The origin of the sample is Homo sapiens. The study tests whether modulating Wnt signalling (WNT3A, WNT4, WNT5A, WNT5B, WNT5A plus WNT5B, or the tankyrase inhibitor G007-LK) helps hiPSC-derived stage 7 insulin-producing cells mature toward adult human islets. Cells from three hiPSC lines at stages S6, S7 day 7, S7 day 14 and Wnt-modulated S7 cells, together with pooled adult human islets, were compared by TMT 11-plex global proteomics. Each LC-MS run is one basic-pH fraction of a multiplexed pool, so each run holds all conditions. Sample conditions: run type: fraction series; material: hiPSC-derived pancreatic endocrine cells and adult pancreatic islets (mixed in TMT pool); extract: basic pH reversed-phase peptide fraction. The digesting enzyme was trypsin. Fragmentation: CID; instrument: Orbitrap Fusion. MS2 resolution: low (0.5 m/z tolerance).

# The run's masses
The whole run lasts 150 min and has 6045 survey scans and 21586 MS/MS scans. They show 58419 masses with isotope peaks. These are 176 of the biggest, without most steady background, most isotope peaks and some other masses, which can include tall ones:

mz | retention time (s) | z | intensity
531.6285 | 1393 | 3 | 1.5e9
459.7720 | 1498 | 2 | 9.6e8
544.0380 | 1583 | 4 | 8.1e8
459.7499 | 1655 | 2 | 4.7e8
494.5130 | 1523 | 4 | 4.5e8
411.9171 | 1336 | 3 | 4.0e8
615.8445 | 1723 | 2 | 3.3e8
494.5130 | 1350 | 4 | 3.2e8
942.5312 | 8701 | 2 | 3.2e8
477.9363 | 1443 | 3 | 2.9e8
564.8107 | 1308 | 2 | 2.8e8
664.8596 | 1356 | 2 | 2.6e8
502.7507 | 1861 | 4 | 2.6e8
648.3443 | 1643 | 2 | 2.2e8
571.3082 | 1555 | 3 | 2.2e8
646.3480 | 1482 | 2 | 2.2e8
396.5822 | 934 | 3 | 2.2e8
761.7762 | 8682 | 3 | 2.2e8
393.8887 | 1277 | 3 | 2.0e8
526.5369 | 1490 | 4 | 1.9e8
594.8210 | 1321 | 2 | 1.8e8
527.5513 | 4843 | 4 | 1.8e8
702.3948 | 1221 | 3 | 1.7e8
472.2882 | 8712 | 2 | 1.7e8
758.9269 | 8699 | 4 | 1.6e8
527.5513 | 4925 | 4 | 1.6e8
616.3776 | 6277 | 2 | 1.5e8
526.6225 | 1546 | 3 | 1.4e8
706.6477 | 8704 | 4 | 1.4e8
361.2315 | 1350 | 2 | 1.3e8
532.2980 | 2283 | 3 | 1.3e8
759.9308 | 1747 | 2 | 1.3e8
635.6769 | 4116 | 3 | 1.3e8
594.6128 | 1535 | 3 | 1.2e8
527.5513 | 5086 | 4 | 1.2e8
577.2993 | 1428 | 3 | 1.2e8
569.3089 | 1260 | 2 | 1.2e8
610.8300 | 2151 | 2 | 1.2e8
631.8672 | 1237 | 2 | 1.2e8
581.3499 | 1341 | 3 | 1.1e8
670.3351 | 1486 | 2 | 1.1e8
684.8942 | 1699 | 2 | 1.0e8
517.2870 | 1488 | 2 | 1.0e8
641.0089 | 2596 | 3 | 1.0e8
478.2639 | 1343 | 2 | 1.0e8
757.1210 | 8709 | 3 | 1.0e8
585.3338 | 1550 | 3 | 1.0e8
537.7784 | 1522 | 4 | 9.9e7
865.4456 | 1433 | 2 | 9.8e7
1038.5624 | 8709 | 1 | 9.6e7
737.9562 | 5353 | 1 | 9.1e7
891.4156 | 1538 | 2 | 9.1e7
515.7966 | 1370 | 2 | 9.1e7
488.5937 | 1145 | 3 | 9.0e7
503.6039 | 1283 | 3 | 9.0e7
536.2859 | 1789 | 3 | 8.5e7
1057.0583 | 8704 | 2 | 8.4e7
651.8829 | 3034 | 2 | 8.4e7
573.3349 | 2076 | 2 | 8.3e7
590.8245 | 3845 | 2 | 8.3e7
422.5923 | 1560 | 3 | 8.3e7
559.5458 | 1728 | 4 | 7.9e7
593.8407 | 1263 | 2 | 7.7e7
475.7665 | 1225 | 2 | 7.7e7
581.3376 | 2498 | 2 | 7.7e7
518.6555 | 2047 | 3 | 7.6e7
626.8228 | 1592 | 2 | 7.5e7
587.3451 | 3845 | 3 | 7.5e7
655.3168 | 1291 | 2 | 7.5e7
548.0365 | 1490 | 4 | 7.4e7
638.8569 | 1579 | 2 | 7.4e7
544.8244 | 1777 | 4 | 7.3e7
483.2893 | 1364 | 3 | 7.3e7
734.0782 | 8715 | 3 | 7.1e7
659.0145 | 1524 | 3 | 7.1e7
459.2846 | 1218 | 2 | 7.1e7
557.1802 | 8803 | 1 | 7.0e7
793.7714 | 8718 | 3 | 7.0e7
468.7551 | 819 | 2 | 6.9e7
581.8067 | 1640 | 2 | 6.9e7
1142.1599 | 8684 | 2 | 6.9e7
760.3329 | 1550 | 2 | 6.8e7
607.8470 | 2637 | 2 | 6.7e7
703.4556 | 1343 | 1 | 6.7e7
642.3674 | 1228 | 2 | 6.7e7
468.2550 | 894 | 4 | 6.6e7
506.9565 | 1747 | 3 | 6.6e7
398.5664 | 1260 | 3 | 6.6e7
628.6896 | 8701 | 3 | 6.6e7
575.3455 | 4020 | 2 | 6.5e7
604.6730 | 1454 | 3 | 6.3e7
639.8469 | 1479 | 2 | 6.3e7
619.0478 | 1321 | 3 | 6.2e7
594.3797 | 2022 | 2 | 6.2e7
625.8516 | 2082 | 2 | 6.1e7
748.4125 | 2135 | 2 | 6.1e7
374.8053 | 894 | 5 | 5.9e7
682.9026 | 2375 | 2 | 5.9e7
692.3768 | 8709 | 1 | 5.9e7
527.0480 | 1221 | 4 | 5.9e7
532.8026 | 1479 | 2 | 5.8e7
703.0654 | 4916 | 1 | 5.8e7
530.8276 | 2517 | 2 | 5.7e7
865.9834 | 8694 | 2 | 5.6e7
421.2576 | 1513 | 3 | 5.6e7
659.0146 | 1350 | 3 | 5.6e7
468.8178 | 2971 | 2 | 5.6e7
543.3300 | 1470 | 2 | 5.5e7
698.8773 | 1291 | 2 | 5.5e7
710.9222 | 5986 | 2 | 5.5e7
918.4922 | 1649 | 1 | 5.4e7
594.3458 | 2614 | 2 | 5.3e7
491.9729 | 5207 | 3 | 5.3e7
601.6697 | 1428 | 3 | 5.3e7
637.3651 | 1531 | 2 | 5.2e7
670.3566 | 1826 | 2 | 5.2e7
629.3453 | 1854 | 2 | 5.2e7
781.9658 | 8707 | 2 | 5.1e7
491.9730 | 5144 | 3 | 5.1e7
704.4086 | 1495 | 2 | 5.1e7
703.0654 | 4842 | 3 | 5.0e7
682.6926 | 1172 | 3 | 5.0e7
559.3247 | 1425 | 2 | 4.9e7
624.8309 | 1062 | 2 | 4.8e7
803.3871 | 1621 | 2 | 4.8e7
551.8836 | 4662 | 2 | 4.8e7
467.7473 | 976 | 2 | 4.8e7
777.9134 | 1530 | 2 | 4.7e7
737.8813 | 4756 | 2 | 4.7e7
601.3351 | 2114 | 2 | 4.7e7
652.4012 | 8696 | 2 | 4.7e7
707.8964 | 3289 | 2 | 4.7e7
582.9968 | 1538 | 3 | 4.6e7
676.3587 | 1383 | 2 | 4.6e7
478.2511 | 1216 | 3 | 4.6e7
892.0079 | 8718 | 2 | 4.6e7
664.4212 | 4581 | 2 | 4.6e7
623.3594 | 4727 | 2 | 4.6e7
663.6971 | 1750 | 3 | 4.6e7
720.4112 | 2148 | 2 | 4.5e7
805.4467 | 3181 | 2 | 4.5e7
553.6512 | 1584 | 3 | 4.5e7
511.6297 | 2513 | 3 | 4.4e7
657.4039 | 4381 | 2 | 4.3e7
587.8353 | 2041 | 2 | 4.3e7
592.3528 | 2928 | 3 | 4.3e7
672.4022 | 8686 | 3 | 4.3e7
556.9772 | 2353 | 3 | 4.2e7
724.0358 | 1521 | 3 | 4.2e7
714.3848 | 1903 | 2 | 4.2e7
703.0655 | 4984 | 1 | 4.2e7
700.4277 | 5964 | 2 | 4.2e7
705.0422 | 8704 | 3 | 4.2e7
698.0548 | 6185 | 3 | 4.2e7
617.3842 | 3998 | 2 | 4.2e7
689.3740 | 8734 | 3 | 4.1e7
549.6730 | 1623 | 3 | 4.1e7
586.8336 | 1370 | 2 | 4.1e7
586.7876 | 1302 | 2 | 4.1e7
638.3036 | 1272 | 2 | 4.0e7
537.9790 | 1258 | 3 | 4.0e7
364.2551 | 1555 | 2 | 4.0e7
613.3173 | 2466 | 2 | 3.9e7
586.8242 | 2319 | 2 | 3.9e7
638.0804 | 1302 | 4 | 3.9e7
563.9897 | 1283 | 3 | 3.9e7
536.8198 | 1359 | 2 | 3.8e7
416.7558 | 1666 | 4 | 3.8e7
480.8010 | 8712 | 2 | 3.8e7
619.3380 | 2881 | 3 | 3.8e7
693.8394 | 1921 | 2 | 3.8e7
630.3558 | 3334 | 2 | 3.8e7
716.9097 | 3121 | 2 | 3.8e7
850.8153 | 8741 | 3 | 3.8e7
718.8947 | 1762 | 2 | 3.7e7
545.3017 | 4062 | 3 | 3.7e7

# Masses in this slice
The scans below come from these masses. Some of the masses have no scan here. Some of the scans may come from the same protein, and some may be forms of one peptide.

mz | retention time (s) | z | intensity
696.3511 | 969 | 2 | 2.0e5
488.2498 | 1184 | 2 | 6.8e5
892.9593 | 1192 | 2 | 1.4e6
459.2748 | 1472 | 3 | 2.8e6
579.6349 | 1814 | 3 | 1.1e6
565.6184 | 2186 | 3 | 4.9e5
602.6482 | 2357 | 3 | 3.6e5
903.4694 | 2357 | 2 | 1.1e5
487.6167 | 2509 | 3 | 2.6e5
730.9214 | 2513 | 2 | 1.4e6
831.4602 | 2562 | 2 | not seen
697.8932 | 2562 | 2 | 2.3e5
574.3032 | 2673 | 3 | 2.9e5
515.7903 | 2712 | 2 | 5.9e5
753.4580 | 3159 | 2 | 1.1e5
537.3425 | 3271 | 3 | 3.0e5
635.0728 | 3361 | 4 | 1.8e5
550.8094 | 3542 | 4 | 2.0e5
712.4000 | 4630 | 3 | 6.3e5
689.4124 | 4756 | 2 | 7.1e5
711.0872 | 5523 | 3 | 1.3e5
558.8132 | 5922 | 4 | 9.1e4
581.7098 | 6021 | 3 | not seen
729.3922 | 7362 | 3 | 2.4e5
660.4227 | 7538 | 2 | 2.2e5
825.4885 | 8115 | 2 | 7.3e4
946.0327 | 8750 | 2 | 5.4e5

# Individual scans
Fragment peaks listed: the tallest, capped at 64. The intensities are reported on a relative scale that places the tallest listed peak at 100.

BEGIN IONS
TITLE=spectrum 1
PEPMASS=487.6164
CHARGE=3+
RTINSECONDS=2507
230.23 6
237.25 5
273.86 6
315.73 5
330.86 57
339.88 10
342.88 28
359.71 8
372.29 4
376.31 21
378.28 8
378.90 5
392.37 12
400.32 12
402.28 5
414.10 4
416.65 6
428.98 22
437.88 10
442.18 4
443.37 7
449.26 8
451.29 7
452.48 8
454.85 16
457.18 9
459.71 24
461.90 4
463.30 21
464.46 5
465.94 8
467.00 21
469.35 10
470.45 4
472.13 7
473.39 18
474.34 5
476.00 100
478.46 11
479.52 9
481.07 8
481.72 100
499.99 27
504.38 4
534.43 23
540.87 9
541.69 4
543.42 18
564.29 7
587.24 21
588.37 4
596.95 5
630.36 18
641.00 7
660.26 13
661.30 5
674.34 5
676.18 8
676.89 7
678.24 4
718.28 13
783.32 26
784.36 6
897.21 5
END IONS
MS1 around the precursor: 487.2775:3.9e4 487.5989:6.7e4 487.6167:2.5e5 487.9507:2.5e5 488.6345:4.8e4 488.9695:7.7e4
Best hit: (tmt)-EDLPVNTSK(tmt) [0.99]
From: Protein LYRIC (MTDH, Q86UE4)
Assignments:
330.86 y4-H2O²⁺ or a1
339.88 y4²⁺
342.88 b4²⁺
376.31 y1
392.37 b5²⁺
437.88 y6²⁺
449.26 b6²⁺
463.30 y2
464.46 y2 isotope
481.72 precursor-H2O³⁺
499.99 b7²⁺
534.43 b8-H2O²⁺
564.29 y3
587.24 b3
588.37 b3 isotope
678.24 y4
783.32 b5
784.36 b5 isotope

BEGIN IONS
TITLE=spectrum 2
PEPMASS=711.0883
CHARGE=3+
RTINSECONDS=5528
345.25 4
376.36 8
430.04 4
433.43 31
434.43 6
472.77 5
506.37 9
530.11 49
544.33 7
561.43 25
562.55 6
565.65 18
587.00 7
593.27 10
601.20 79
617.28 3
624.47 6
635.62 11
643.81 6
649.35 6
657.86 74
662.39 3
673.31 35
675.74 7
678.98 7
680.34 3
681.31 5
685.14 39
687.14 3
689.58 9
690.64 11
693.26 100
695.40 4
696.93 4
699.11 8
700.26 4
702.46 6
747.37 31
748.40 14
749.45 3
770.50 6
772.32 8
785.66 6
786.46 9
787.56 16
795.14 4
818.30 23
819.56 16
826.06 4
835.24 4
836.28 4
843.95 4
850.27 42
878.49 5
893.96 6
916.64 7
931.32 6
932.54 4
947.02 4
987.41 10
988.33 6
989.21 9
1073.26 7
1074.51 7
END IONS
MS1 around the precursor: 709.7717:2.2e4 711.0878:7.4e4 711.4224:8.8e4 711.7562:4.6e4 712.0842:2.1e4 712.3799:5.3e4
Best hit: (tmt)-DK(tmt)QLDAAIAWQGK(tmt) [0.99]
From: Protein misato homolog 1 (MSTO1, Q9BUK6)
Assignments:
345.25 b1
376.36 y1
433.43 y2
434.43 y2 isotope
530.11 b5²⁺
561.43 y3
562.55 y3 isotope
565.65 b6²⁺
601.20 b7²⁺
657.86 b8²⁺
693.26 b9²⁺
702.46 b2
747.37 y4
748.40 y4 isotope
818.30 y5
850.27 b11²⁺

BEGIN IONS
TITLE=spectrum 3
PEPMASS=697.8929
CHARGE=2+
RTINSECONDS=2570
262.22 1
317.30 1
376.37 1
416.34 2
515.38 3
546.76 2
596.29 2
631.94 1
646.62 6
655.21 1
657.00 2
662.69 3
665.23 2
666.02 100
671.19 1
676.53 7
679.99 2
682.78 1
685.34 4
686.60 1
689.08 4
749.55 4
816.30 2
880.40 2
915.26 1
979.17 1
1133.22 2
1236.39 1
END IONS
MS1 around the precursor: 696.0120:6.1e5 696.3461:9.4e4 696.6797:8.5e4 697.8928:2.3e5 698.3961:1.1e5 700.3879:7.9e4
Best hit: (tmt)-SVVMPM(ox)EK(tmt) [0.90]
From: Rab GTPase-binding effector protein 1 (RABEP1, Q15276)
Assignments:
317.30 b1
376.37 y1
416.34 b2
515.38 b3
646.62 b4
689.08 precursor-H2O²⁺
749.55 y4
880.40 y5

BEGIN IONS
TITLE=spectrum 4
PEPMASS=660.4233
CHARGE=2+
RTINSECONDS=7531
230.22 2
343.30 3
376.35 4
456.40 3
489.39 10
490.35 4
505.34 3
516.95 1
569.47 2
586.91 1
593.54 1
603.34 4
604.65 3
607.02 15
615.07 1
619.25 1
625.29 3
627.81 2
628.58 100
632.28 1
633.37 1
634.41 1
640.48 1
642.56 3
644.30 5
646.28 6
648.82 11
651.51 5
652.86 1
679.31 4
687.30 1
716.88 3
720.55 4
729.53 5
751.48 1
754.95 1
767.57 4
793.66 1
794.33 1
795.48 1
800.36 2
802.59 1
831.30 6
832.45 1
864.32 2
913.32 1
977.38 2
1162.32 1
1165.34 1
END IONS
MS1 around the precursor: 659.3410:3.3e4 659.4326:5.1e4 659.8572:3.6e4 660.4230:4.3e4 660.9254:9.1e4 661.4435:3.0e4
Best hit: (tmt)-LILM(ox)DLK(tmt) [0.90]
From: Protein misato homolog 1 (MSTO1, Q9BUK6)
Assignments:
343.30 b1
376.35 y1
456.40 b2
489.39 y2
490.35 y2 isotope
569.47 b3
651.51 precursor-H2O²⁺

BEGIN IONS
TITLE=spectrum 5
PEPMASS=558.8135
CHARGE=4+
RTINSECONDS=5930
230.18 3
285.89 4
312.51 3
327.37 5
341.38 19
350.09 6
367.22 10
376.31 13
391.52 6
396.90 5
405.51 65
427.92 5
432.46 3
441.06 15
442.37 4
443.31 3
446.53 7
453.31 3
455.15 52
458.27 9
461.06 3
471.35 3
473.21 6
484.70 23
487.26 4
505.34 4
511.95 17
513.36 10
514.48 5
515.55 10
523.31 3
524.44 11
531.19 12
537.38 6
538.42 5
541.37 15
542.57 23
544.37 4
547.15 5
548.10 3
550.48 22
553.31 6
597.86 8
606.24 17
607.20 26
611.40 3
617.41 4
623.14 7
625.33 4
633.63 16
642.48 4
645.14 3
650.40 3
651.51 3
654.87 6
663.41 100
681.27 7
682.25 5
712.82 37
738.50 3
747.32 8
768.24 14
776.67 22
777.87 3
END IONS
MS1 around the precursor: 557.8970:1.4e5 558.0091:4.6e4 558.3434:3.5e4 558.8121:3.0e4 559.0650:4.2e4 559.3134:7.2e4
Best hit: (tmt)-HWQQVLEDINVQHK(tmt) [0.99]
From: Mediator of RNA polymerase II transcription subunit 28 (MED28, Q9H204)
Assignments:
341.38 b3²⁺
367.22 b1
376.31 y1
405.51 b4²⁺
455.15 b5²⁺
513.36 y2
514.48 y2 isotope
553.31 b2
606.24 y8²⁺
633.63 b8²⁺
712.82 y10²⁺
747.32 b10²⁺
776.67 y11²⁺

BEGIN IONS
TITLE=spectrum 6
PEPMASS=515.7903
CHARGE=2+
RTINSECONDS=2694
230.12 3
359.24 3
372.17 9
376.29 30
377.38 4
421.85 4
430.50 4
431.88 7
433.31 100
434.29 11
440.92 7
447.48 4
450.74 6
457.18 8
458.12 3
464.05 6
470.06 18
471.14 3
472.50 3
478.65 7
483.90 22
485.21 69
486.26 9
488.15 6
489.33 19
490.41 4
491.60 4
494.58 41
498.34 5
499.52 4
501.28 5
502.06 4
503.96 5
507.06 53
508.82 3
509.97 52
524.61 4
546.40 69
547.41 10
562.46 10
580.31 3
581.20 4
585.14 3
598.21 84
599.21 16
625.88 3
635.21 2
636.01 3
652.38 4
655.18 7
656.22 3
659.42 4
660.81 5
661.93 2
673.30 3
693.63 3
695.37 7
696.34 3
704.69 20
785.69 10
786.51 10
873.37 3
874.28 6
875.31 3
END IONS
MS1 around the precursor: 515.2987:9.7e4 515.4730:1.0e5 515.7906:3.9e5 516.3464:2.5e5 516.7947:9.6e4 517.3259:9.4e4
Best hit: (ac)-MALLAGGLSR [0.30]; (tmt)-EEAPSLR [0.05]
Different peptides fit this precursor.
From: Lipolysis-stimulated lipoprotein receptor (LSR, Q86X29), if the peptide is right
Assignments for the leading candidate:
489.33 y5
490.41 y5 isotope
507.06 precursor-H2O²⁺
581.20 b6-H2O
673.30 y7

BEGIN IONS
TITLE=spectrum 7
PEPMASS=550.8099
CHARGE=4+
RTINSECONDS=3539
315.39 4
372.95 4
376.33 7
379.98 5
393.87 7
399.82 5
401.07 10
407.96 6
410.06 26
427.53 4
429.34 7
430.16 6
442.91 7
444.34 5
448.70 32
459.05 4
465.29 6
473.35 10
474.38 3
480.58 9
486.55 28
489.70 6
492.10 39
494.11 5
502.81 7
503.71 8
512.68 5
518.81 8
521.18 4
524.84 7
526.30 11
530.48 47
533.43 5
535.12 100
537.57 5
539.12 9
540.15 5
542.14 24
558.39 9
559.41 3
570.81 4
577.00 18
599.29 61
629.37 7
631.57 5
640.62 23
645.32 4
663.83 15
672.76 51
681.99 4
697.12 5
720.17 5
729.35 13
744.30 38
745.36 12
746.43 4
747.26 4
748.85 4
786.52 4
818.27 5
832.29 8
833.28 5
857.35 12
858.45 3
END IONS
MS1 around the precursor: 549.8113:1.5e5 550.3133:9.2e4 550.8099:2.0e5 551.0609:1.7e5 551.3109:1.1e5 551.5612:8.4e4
Best hit: (tmt)-TLNADLM(ox)TLSHREPK(tmt) [0.99]
From: Laminin subunit alpha-1 (LAMA1, P25391)
Assignments:
376.33 y1
444.34 b2
448.70 y9³⁺ or y5²⁺
473.35 y2
474.38 y2 isotope
486.55 y10³⁺
492.10 y6²⁺
530.48 a3
558.39 b3
559.41 b3 isotope
577.00 b13³⁺
599.29 y8²⁺
629.37 b4
672.76 y9²⁺
729.35 y10²⁺
744.30 b5
745.36 b5 isotope
857.35 b6
858.45 b6 isotope

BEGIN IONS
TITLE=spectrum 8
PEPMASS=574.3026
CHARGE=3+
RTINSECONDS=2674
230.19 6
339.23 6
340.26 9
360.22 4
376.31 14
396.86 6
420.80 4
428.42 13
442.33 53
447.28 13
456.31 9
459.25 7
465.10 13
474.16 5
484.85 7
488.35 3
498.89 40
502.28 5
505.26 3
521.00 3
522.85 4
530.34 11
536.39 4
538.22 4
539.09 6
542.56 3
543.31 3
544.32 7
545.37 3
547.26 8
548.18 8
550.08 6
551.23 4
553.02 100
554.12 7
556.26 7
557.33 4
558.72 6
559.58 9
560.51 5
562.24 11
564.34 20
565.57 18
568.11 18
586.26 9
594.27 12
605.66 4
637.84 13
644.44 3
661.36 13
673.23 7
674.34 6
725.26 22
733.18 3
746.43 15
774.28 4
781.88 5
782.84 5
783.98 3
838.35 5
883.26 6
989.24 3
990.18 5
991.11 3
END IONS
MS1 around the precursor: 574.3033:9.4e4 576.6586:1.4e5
Best hit: (tmt)-GLGEC(cam)HLMM(ox)AK(tmt) [0.98]
From: Superkiller complex protein 3 (SKIC3, Q6PGP7)
Assignments:
376.31 y1
442.33 b6²⁺
447.28 y2
488.35 y6²⁺
498.89 b7²⁺
564.34 b8²⁺
586.26 b4
594.27 y3
637.84 b9²⁺
661.36 y9²⁺
673.23 b10²⁺
725.26 y4
746.43 b5
838.35 y5
883.26 b6

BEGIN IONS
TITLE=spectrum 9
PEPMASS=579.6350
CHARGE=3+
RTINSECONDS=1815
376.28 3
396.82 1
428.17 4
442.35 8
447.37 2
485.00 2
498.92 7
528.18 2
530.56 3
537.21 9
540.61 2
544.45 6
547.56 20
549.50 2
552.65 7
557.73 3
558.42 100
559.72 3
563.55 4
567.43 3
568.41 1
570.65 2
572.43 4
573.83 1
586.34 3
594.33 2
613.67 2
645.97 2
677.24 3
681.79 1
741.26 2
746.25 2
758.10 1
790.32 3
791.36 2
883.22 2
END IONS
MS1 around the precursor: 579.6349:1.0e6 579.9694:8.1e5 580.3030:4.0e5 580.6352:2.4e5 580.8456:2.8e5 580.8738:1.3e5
Against scan 8, the neutral mass is about 16.00 Da heavier. Shared peaks include scan 8's b4, b5, b6²⁺, b7²⁺, y1 and y2. Moved by the same mass, divided by the ion's charge: scan 8's b8²⁺ to 572.43.
Best hit: (tmt)-GLGEC(cam)HLM(ox)M(ox)AK(tmt) [0.99]
From: Superkiller complex protein 3 (SKIC3, Q6PGP7)
Assignments:
376.28 y1
442.35 b6²⁺
447.37 y2
498.92 b7²⁺
558.42 a4
572.43 b8²⁺
586.34 b4
746.25 b5

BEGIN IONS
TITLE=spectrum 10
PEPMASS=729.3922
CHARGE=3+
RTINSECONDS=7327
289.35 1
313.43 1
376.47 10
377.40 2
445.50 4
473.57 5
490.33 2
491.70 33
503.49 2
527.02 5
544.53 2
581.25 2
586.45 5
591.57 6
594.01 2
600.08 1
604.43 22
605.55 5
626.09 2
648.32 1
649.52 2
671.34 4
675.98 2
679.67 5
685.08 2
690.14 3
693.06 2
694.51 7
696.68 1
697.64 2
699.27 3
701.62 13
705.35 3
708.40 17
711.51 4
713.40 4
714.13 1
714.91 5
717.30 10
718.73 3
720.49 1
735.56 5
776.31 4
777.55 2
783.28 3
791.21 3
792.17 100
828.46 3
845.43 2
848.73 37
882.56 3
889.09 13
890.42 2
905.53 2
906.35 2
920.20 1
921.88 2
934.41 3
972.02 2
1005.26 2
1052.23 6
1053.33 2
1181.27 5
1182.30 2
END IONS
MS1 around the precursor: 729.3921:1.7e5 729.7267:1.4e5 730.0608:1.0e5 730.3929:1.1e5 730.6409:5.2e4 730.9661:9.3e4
Best hit: (tmt)-VTAM(ox)QLYEC(cam)QLIDK(tmt) [0.99]
From: Desmoplakin (DSP, P15924)
Assignments:
376.47 y1
377.40 y1 isotope
604.43 y3
605.55 y3 isotope
671.34 b9²⁺
699.27 y4-H2O
717.30 y4
776.31 b5
792.17 b11²⁺
828.46 y5-NH3
848.73 b12²⁺
889.09 b6

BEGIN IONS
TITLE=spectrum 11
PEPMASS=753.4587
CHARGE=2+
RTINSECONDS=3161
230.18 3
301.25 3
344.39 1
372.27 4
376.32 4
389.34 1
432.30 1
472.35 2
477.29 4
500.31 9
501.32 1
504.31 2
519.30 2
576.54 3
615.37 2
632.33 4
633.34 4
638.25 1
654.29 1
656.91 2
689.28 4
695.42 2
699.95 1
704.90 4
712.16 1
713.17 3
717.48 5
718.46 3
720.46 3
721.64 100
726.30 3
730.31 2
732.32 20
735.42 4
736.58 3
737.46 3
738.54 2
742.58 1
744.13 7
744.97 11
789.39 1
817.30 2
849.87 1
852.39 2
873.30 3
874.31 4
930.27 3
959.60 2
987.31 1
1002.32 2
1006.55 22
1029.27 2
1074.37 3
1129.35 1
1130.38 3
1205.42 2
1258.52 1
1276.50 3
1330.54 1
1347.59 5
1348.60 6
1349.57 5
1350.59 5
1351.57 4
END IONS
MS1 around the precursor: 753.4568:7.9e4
Best hit: (tmt)-AAQPGYLVTK(tmt) [0.99]
From: Protocadherin gamma-B7 (PCDHGB7, Q9Y5F8)
Assignments:
301.25 b1
372.27 b2
376.32 y1
472.35 a3
477.29 y2
500.31 b3
501.32 b3 isotope
576.54 y3
1006.55 y7

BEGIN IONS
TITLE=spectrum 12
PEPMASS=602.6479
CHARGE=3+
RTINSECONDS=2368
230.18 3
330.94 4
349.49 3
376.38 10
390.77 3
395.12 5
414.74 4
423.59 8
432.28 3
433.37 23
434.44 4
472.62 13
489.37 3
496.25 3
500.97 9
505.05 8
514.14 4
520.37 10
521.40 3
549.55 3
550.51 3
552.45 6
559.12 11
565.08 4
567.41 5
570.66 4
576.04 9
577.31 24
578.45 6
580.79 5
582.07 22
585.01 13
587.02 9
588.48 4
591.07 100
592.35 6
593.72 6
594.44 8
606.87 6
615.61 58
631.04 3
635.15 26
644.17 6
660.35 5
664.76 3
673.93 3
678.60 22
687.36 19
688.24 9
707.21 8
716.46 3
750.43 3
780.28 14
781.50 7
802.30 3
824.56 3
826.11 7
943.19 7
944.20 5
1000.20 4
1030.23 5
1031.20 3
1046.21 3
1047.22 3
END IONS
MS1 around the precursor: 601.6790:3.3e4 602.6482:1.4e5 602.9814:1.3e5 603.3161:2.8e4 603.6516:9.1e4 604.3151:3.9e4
Best hit: (tmt)-ATC(cam)FAYGQTGSGK(tmt) [0.99]
From: Kinesin-like protein KIF2A (KIF2A, O00139) (or a close relative)
Assignments:
376.38 y1
432.28 y7²⁺
433.37 y2
434.44 y2 isotope
472.62 b6²⁺
500.97 b7²⁺
505.05 y8-H2O²⁺
520.37 y3
521.40 y3 isotope
549.55 y9²⁺
577.31 y4
578.45 y4 isotope
615.61 b9²⁺
635.15 b10-H2O²⁺
678.60 y5 or b11-H2O²⁺
687.36 b11²⁺
780.28 b5

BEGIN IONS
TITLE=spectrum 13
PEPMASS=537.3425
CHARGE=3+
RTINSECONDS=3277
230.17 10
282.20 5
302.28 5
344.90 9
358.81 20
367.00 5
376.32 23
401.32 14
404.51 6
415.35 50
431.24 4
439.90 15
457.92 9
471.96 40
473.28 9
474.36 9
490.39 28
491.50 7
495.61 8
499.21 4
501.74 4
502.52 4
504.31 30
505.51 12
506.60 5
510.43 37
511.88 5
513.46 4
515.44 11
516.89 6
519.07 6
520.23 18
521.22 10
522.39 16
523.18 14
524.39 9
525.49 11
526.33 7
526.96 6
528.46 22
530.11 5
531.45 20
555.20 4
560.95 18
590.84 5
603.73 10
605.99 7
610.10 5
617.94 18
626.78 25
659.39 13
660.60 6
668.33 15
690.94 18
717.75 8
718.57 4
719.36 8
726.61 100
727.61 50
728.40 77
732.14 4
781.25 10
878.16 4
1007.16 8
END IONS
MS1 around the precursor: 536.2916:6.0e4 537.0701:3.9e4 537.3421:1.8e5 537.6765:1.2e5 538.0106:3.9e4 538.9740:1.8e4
Best hit: (tmt)-EK(tmt)ILEYK(tmt) [0.60]; (tmt)-EK(tmt)LIEYK(tmt) [0.25]
The I/L forms fit the peaks equally well.
From: Desmoplakin (DSP, P15924) (or a close relative)
Assignments for the leading candidate:
358.81 b2²⁺
376.32 y1
415.35 b3²⁺
471.96 b4²⁺
531.45 precursor-H2O³⁺
617.94 b6²⁺
626.78 y6²⁺
668.33 y3
781.25 y4

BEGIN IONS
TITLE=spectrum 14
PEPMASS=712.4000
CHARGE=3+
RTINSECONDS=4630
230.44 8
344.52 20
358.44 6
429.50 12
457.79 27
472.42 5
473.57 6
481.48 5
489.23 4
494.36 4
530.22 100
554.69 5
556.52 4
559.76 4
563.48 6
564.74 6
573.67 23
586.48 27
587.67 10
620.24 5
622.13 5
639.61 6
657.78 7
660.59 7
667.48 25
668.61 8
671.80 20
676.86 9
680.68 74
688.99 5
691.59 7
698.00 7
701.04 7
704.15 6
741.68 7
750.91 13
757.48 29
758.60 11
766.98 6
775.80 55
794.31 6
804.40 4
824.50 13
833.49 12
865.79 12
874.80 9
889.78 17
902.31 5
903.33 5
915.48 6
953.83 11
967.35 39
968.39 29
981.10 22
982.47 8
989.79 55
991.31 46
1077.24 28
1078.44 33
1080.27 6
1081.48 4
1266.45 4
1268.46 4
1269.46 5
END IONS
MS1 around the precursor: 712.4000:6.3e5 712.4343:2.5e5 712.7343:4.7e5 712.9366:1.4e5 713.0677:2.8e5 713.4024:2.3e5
Best hit: (tmt)-QLDK(tmt)DSPVSAFTVNR [0.99]
From: Laminin subunit alpha-1 (LAMA1, P25391)
Assignments:
489.23 y4
530.22 b5²⁺ or y10-H2O²⁺
573.67 b6²⁺
586.48 b3
587.67 b3 isotope
622.13 b7²⁺
671.80 b8²⁺
750.91 b10²⁺
775.80 y12²⁺
794.31 y7
874.80 b12²⁺
889.78 y14²⁺
981.10 b14²⁺

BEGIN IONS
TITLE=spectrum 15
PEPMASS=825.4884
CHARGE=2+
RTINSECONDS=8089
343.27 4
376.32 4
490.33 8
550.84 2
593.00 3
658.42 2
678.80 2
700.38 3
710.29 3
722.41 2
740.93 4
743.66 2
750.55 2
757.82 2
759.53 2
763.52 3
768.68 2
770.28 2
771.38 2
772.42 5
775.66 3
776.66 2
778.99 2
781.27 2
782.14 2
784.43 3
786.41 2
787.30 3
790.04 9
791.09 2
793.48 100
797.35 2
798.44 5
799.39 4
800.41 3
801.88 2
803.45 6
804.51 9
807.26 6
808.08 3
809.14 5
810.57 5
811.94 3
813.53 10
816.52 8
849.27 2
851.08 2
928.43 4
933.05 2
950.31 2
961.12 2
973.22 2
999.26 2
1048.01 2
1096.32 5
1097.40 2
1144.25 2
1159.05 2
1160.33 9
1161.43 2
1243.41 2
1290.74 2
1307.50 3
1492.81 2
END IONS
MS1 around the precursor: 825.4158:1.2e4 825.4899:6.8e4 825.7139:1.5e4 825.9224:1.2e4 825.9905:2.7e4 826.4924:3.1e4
Best hit: (tmt)-LFPIVEAM(ox)QK(tmt) [0.90]
From: Xyloside xylosyltransferase 1 (XXYLT1, Q8NBI6)
Assignments:
343.27 b1
376.32 y1
490.33 b2
700.38 b4
816.52 precursor-H2O²⁺
928.43 b6
950.31 y6
1160.33 y8
1161.43 y8 isotope
1290.74 y9-NH3
1307.50 y9

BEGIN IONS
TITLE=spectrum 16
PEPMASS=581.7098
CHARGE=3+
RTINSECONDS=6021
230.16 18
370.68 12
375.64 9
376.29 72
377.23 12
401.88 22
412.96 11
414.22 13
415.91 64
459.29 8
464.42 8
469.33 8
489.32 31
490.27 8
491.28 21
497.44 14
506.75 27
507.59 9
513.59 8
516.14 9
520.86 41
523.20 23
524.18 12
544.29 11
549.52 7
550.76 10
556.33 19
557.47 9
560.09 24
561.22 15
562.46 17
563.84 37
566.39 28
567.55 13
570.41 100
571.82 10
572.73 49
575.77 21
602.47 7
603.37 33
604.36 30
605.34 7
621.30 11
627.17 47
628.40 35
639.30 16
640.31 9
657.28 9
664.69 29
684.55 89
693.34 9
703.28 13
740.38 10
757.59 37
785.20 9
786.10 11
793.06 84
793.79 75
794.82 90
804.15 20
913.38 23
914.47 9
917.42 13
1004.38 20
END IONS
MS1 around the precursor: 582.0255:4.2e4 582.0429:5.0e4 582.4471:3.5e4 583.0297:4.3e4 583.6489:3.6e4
Best hit: (tmt)-WGK(tmt)PLVIDK(tmt) [0.99]
From: Acyl-CoA dehydrogenase family member 11 (ACAD11, Q709F0)
Assignments:
376.29 y1
377.23 y1 isotope
415.91 b3²⁺
464.42 b4²⁺
491.28 y2
520.86 b5²⁺
570.41 b6²⁺
575.77 precursor-H2O³⁺
604.36 y3
605.34 y3 isotope
627.17 b7²⁺
664.69 y8²⁺
684.55 b8²⁺

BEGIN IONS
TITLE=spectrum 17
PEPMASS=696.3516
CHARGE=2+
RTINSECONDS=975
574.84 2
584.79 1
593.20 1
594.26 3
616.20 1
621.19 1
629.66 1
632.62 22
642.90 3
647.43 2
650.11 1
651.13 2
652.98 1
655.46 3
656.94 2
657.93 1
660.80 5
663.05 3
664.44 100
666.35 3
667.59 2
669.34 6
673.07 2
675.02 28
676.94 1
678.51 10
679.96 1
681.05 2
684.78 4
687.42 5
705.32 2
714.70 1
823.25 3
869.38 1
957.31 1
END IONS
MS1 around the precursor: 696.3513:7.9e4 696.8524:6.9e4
Best hit: (tmt)-YAEM(ox)EM(ox)K(tmt) [0.90]
From: Crooked neck-like protein 1 (CRNKL1, Q9BZJ0)
Assignments:
687.42 precursor-H2O²⁺

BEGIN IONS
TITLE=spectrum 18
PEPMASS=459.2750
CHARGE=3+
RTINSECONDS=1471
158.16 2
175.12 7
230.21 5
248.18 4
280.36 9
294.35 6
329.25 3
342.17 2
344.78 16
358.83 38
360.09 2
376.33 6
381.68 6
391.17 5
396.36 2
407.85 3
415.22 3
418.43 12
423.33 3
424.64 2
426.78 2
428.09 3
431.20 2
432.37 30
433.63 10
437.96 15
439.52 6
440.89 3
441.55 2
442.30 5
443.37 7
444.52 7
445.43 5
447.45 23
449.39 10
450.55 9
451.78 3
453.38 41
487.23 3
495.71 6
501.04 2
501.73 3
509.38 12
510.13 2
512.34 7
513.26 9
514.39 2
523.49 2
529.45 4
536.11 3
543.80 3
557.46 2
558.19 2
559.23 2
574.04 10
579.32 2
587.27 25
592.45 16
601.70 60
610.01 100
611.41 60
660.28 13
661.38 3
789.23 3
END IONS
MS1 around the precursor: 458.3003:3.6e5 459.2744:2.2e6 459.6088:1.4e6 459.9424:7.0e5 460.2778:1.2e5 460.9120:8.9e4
Best hit: (tmt)-K(tmt)EFGPPSR [0.98]
From: Kinesin-like protein KIF2A (KIF2A, O00139)
Assignments:
175.12 y1
358.83 b2²⁺
432.37 b3²⁺
453.38 precursor-H2O³⁺
509.38 b5²⁺
513.26 y5
514.39 y5 isotope
587.27 b1
592.45 b7-H2O²⁺
601.70 b7²⁺
660.28 y6
661.38 y6 isotope
789.23 y7

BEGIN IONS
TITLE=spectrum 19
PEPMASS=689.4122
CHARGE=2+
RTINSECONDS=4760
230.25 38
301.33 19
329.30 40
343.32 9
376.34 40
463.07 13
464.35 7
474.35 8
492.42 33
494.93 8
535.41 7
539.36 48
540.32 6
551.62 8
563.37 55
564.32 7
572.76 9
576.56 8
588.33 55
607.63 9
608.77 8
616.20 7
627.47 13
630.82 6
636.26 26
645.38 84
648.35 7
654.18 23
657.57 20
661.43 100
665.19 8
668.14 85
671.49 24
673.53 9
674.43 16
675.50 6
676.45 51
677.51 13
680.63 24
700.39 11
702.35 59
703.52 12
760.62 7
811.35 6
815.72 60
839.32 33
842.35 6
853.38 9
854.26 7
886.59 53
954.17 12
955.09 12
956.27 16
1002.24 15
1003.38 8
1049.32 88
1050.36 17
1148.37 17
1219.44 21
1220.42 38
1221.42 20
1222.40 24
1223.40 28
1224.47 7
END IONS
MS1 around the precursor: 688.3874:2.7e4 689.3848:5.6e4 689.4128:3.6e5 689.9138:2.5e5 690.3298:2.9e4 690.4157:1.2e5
Best hit: (tmt)-VYALYYK(tmt) [0.99]
From: F-box/WD repeat-containing protein 2 (FBXW2, Q9UKT8)
Assignments:
301.33 a1
329.30 b1
376.34 y1
464.35 a2
474.35 b2-H2O
492.42 b2
535.41 a3
539.36 y2
540.32 y2 isotope
563.37 b3
564.32 b3 isotope
676.45 b4
677.51 b4 isotope
680.63 precursor-H2O²⁺
702.35 y3
703.52 y3 isotope
886.59 y5

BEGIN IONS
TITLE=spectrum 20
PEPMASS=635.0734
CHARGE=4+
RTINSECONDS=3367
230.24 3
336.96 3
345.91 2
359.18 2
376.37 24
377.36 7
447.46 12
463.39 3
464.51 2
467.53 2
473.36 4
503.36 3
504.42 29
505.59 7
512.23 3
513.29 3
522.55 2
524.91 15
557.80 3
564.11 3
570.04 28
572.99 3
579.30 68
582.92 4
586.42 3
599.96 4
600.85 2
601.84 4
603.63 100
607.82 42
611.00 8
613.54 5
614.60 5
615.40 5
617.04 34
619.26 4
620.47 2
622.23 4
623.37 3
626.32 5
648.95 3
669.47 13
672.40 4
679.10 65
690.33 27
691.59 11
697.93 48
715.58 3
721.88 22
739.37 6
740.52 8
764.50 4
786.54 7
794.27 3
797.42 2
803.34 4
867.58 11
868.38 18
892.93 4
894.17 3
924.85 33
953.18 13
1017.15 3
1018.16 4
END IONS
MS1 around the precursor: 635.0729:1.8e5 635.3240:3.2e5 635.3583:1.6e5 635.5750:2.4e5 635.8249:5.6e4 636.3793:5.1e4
Best hit: (tmt)-LC(cam)HLYQDHM(ox)QYIGEGAK(tmt) [0.99]
From: Protein Wnt-5a (WNT5A, P41221)
Assignments:
376.37 y1
447.46 y2
503.36 b2
504.42 y3
505.59 y3 isotope
524.91 b10³⁺
579.30 b11³⁺
615.40 y4-H2O
617.04 b12³⁺
648.95 b8²⁺
679.10 b14³⁺ or y15³⁺
690.33 y5 or y10²⁺
697.93 b15³⁺
868.38 b11²⁺
924.85 b12²⁺
953.18 b13²⁺

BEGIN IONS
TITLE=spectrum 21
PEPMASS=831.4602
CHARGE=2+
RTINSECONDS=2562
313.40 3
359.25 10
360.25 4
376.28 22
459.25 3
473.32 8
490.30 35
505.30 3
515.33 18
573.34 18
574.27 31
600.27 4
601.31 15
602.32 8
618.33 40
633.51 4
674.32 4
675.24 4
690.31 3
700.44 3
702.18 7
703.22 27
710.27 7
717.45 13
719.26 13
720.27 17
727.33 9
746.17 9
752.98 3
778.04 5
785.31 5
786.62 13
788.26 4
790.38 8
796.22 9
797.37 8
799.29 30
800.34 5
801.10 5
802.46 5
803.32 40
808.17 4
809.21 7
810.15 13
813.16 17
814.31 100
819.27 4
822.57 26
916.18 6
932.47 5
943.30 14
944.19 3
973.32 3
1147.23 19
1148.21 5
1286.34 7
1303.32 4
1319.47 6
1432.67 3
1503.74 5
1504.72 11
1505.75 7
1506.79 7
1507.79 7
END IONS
Best hit: (tmt)-LGDNTGELQEK(tmt) [0.98]
From: Protein phosphatase Slingshot homolog 2 (SSH2, Q76I76)
Assignments:
359.25 y1-NH3
376.28 y1
505.30 y2
515.33 b3
574.27 y8²⁺
601.31 a4
633.51 y3
746.17 y4
822.57 precursor-H2O²⁺
916.18 b7
932.47 y6
1147.23 y8
1148.21 y8 isotope
1286.34 b10
1319.47 y10

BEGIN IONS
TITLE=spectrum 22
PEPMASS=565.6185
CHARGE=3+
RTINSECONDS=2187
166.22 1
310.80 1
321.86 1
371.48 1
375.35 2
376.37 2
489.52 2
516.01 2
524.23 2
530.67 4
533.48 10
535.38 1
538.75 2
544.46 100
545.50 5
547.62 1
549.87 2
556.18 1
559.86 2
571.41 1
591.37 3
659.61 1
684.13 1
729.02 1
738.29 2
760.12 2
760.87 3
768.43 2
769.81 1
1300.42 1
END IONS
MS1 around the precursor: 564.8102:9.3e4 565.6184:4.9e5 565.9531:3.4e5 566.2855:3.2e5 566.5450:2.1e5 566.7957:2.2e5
Best hit: (tmt)-VLEM(ox)VEEC(cam)ERR [0.90]
From: Tuftelin-interacting protein 11 (TFIP11, Q9UBB9)
Assignments:
375.35 y5²⁺
538.75 b7²⁺
760.87 b10²⁺

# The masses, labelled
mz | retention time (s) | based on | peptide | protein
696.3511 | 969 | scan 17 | (tmt)-YAEM(ox)EM(ox)K(tmt) | CRNKL1
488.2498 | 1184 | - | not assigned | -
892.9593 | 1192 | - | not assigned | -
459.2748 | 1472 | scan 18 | (tmt)-K(tmt)EFGPPSR | KIF2A
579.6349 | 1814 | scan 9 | (tmt)-GLGEC(cam)HLM(ox)M(ox)AK(tmt) | SKIC3
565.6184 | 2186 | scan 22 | (tmt)-VLEM(ox)VEEC(cam)ERR | TFIP11
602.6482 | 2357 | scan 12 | (tmt)-ATC(cam)FAYGQTGSGK(tmt) | KIF2A (or a close relative)
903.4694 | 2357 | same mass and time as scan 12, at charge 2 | (tmt)-ATC(cam)FAYGQTGSGK(tmt) | KIF2A (or a close relative)
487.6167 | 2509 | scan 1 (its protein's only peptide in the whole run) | (tmt)-EDLPVNTSK(tmt) | MTDH (rests on one peptide)
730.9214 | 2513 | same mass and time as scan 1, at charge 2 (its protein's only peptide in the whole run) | (tmt)-EDLPVNTSK(tmt) | MTDH (rests on one peptide)
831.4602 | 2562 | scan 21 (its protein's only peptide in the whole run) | (tmt)-LGDNTGELQEK(tmt) | SSH2 (rests on one peptide)
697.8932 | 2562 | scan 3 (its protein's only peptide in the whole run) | (tmt)-SVVMPM(ox)EK(tmt) | RABEP1 (rests on one peptide)
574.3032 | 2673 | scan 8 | (tmt)-GLGEC(cam)HLMM(ox)AK(tmt) | SKIC3
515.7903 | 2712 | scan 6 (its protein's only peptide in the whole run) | (ac)-MALLAGGLSR (only a guess) | LSR, if the peptide is right (rests on one peptide)
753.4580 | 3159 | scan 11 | (tmt)-AAQPGYLVTK(tmt) | PCDHGB7
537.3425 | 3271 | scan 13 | (tmt)-EK(tmt)ILEYK(tmt) (I or L uncertain) | DSP (or a close relative)
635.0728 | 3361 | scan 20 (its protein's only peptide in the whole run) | (tmt)-LC(cam)HLYQDHM(ox)QYIGEGAK(tmt) | WNT5A (rests on one peptide)
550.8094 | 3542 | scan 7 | (tmt)-TLNADLM(ox)TLSHREPK(tmt) | LAMA1
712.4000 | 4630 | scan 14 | (tmt)-QLDK(tmt)DSPVSAFTVNR | LAMA1
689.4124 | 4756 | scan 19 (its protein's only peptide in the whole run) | (tmt)-VYALYYK(tmt) | FBXW2 (rests on one peptide)
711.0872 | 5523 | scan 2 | (tmt)-DK(tmt)QLDAAIAWQGK(tmt) | MSTO1
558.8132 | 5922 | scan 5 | (tmt)-HWQQVLEDINVQHK(tmt) | MED28
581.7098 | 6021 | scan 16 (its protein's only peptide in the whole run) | (tmt)-WGK(tmt)PLVIDK(tmt) | ACAD11 (rests on one peptide)
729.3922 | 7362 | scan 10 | (tmt)-VTAM(ox)QLYEC(cam)QLIDK(tmt) | DSP
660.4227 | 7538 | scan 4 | (tmt)-LILM(ox)DLK(tmt) | MSTO1
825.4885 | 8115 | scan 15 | (tmt)-LFPIVEAM(ox)QK(tmt) | XXYLT1
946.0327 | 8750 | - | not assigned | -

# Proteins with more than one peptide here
- Scans 2 and 4: 2 peptides of Protein misato homolog 1 (MSTO1, Q9BUK6). These scans cover residues 67-73 and 88-100 of its 570 residues.
- Scans 7 and 14: 2 peptides of Laminin subunit alpha-1 (LAMA1, P25391). These scans cover residues 233-247 and 2870-2884 of its 3075 residues.
- Scans 10 and 13: 2 peptides of Desmoplakin (DSP, P15924). These scans cover residues 426-432 and 1975-1988 of its 2871 residues. 1 of the peptides could also come from a close relative.
- Scans 12 and 18: 2 peptides of Kinesin-like protein KIF2A (KIF2A, O00139). These scans cover residues 147-154 and 307-319 of its 706 residues. 1 of the peptides could also come from a close relative.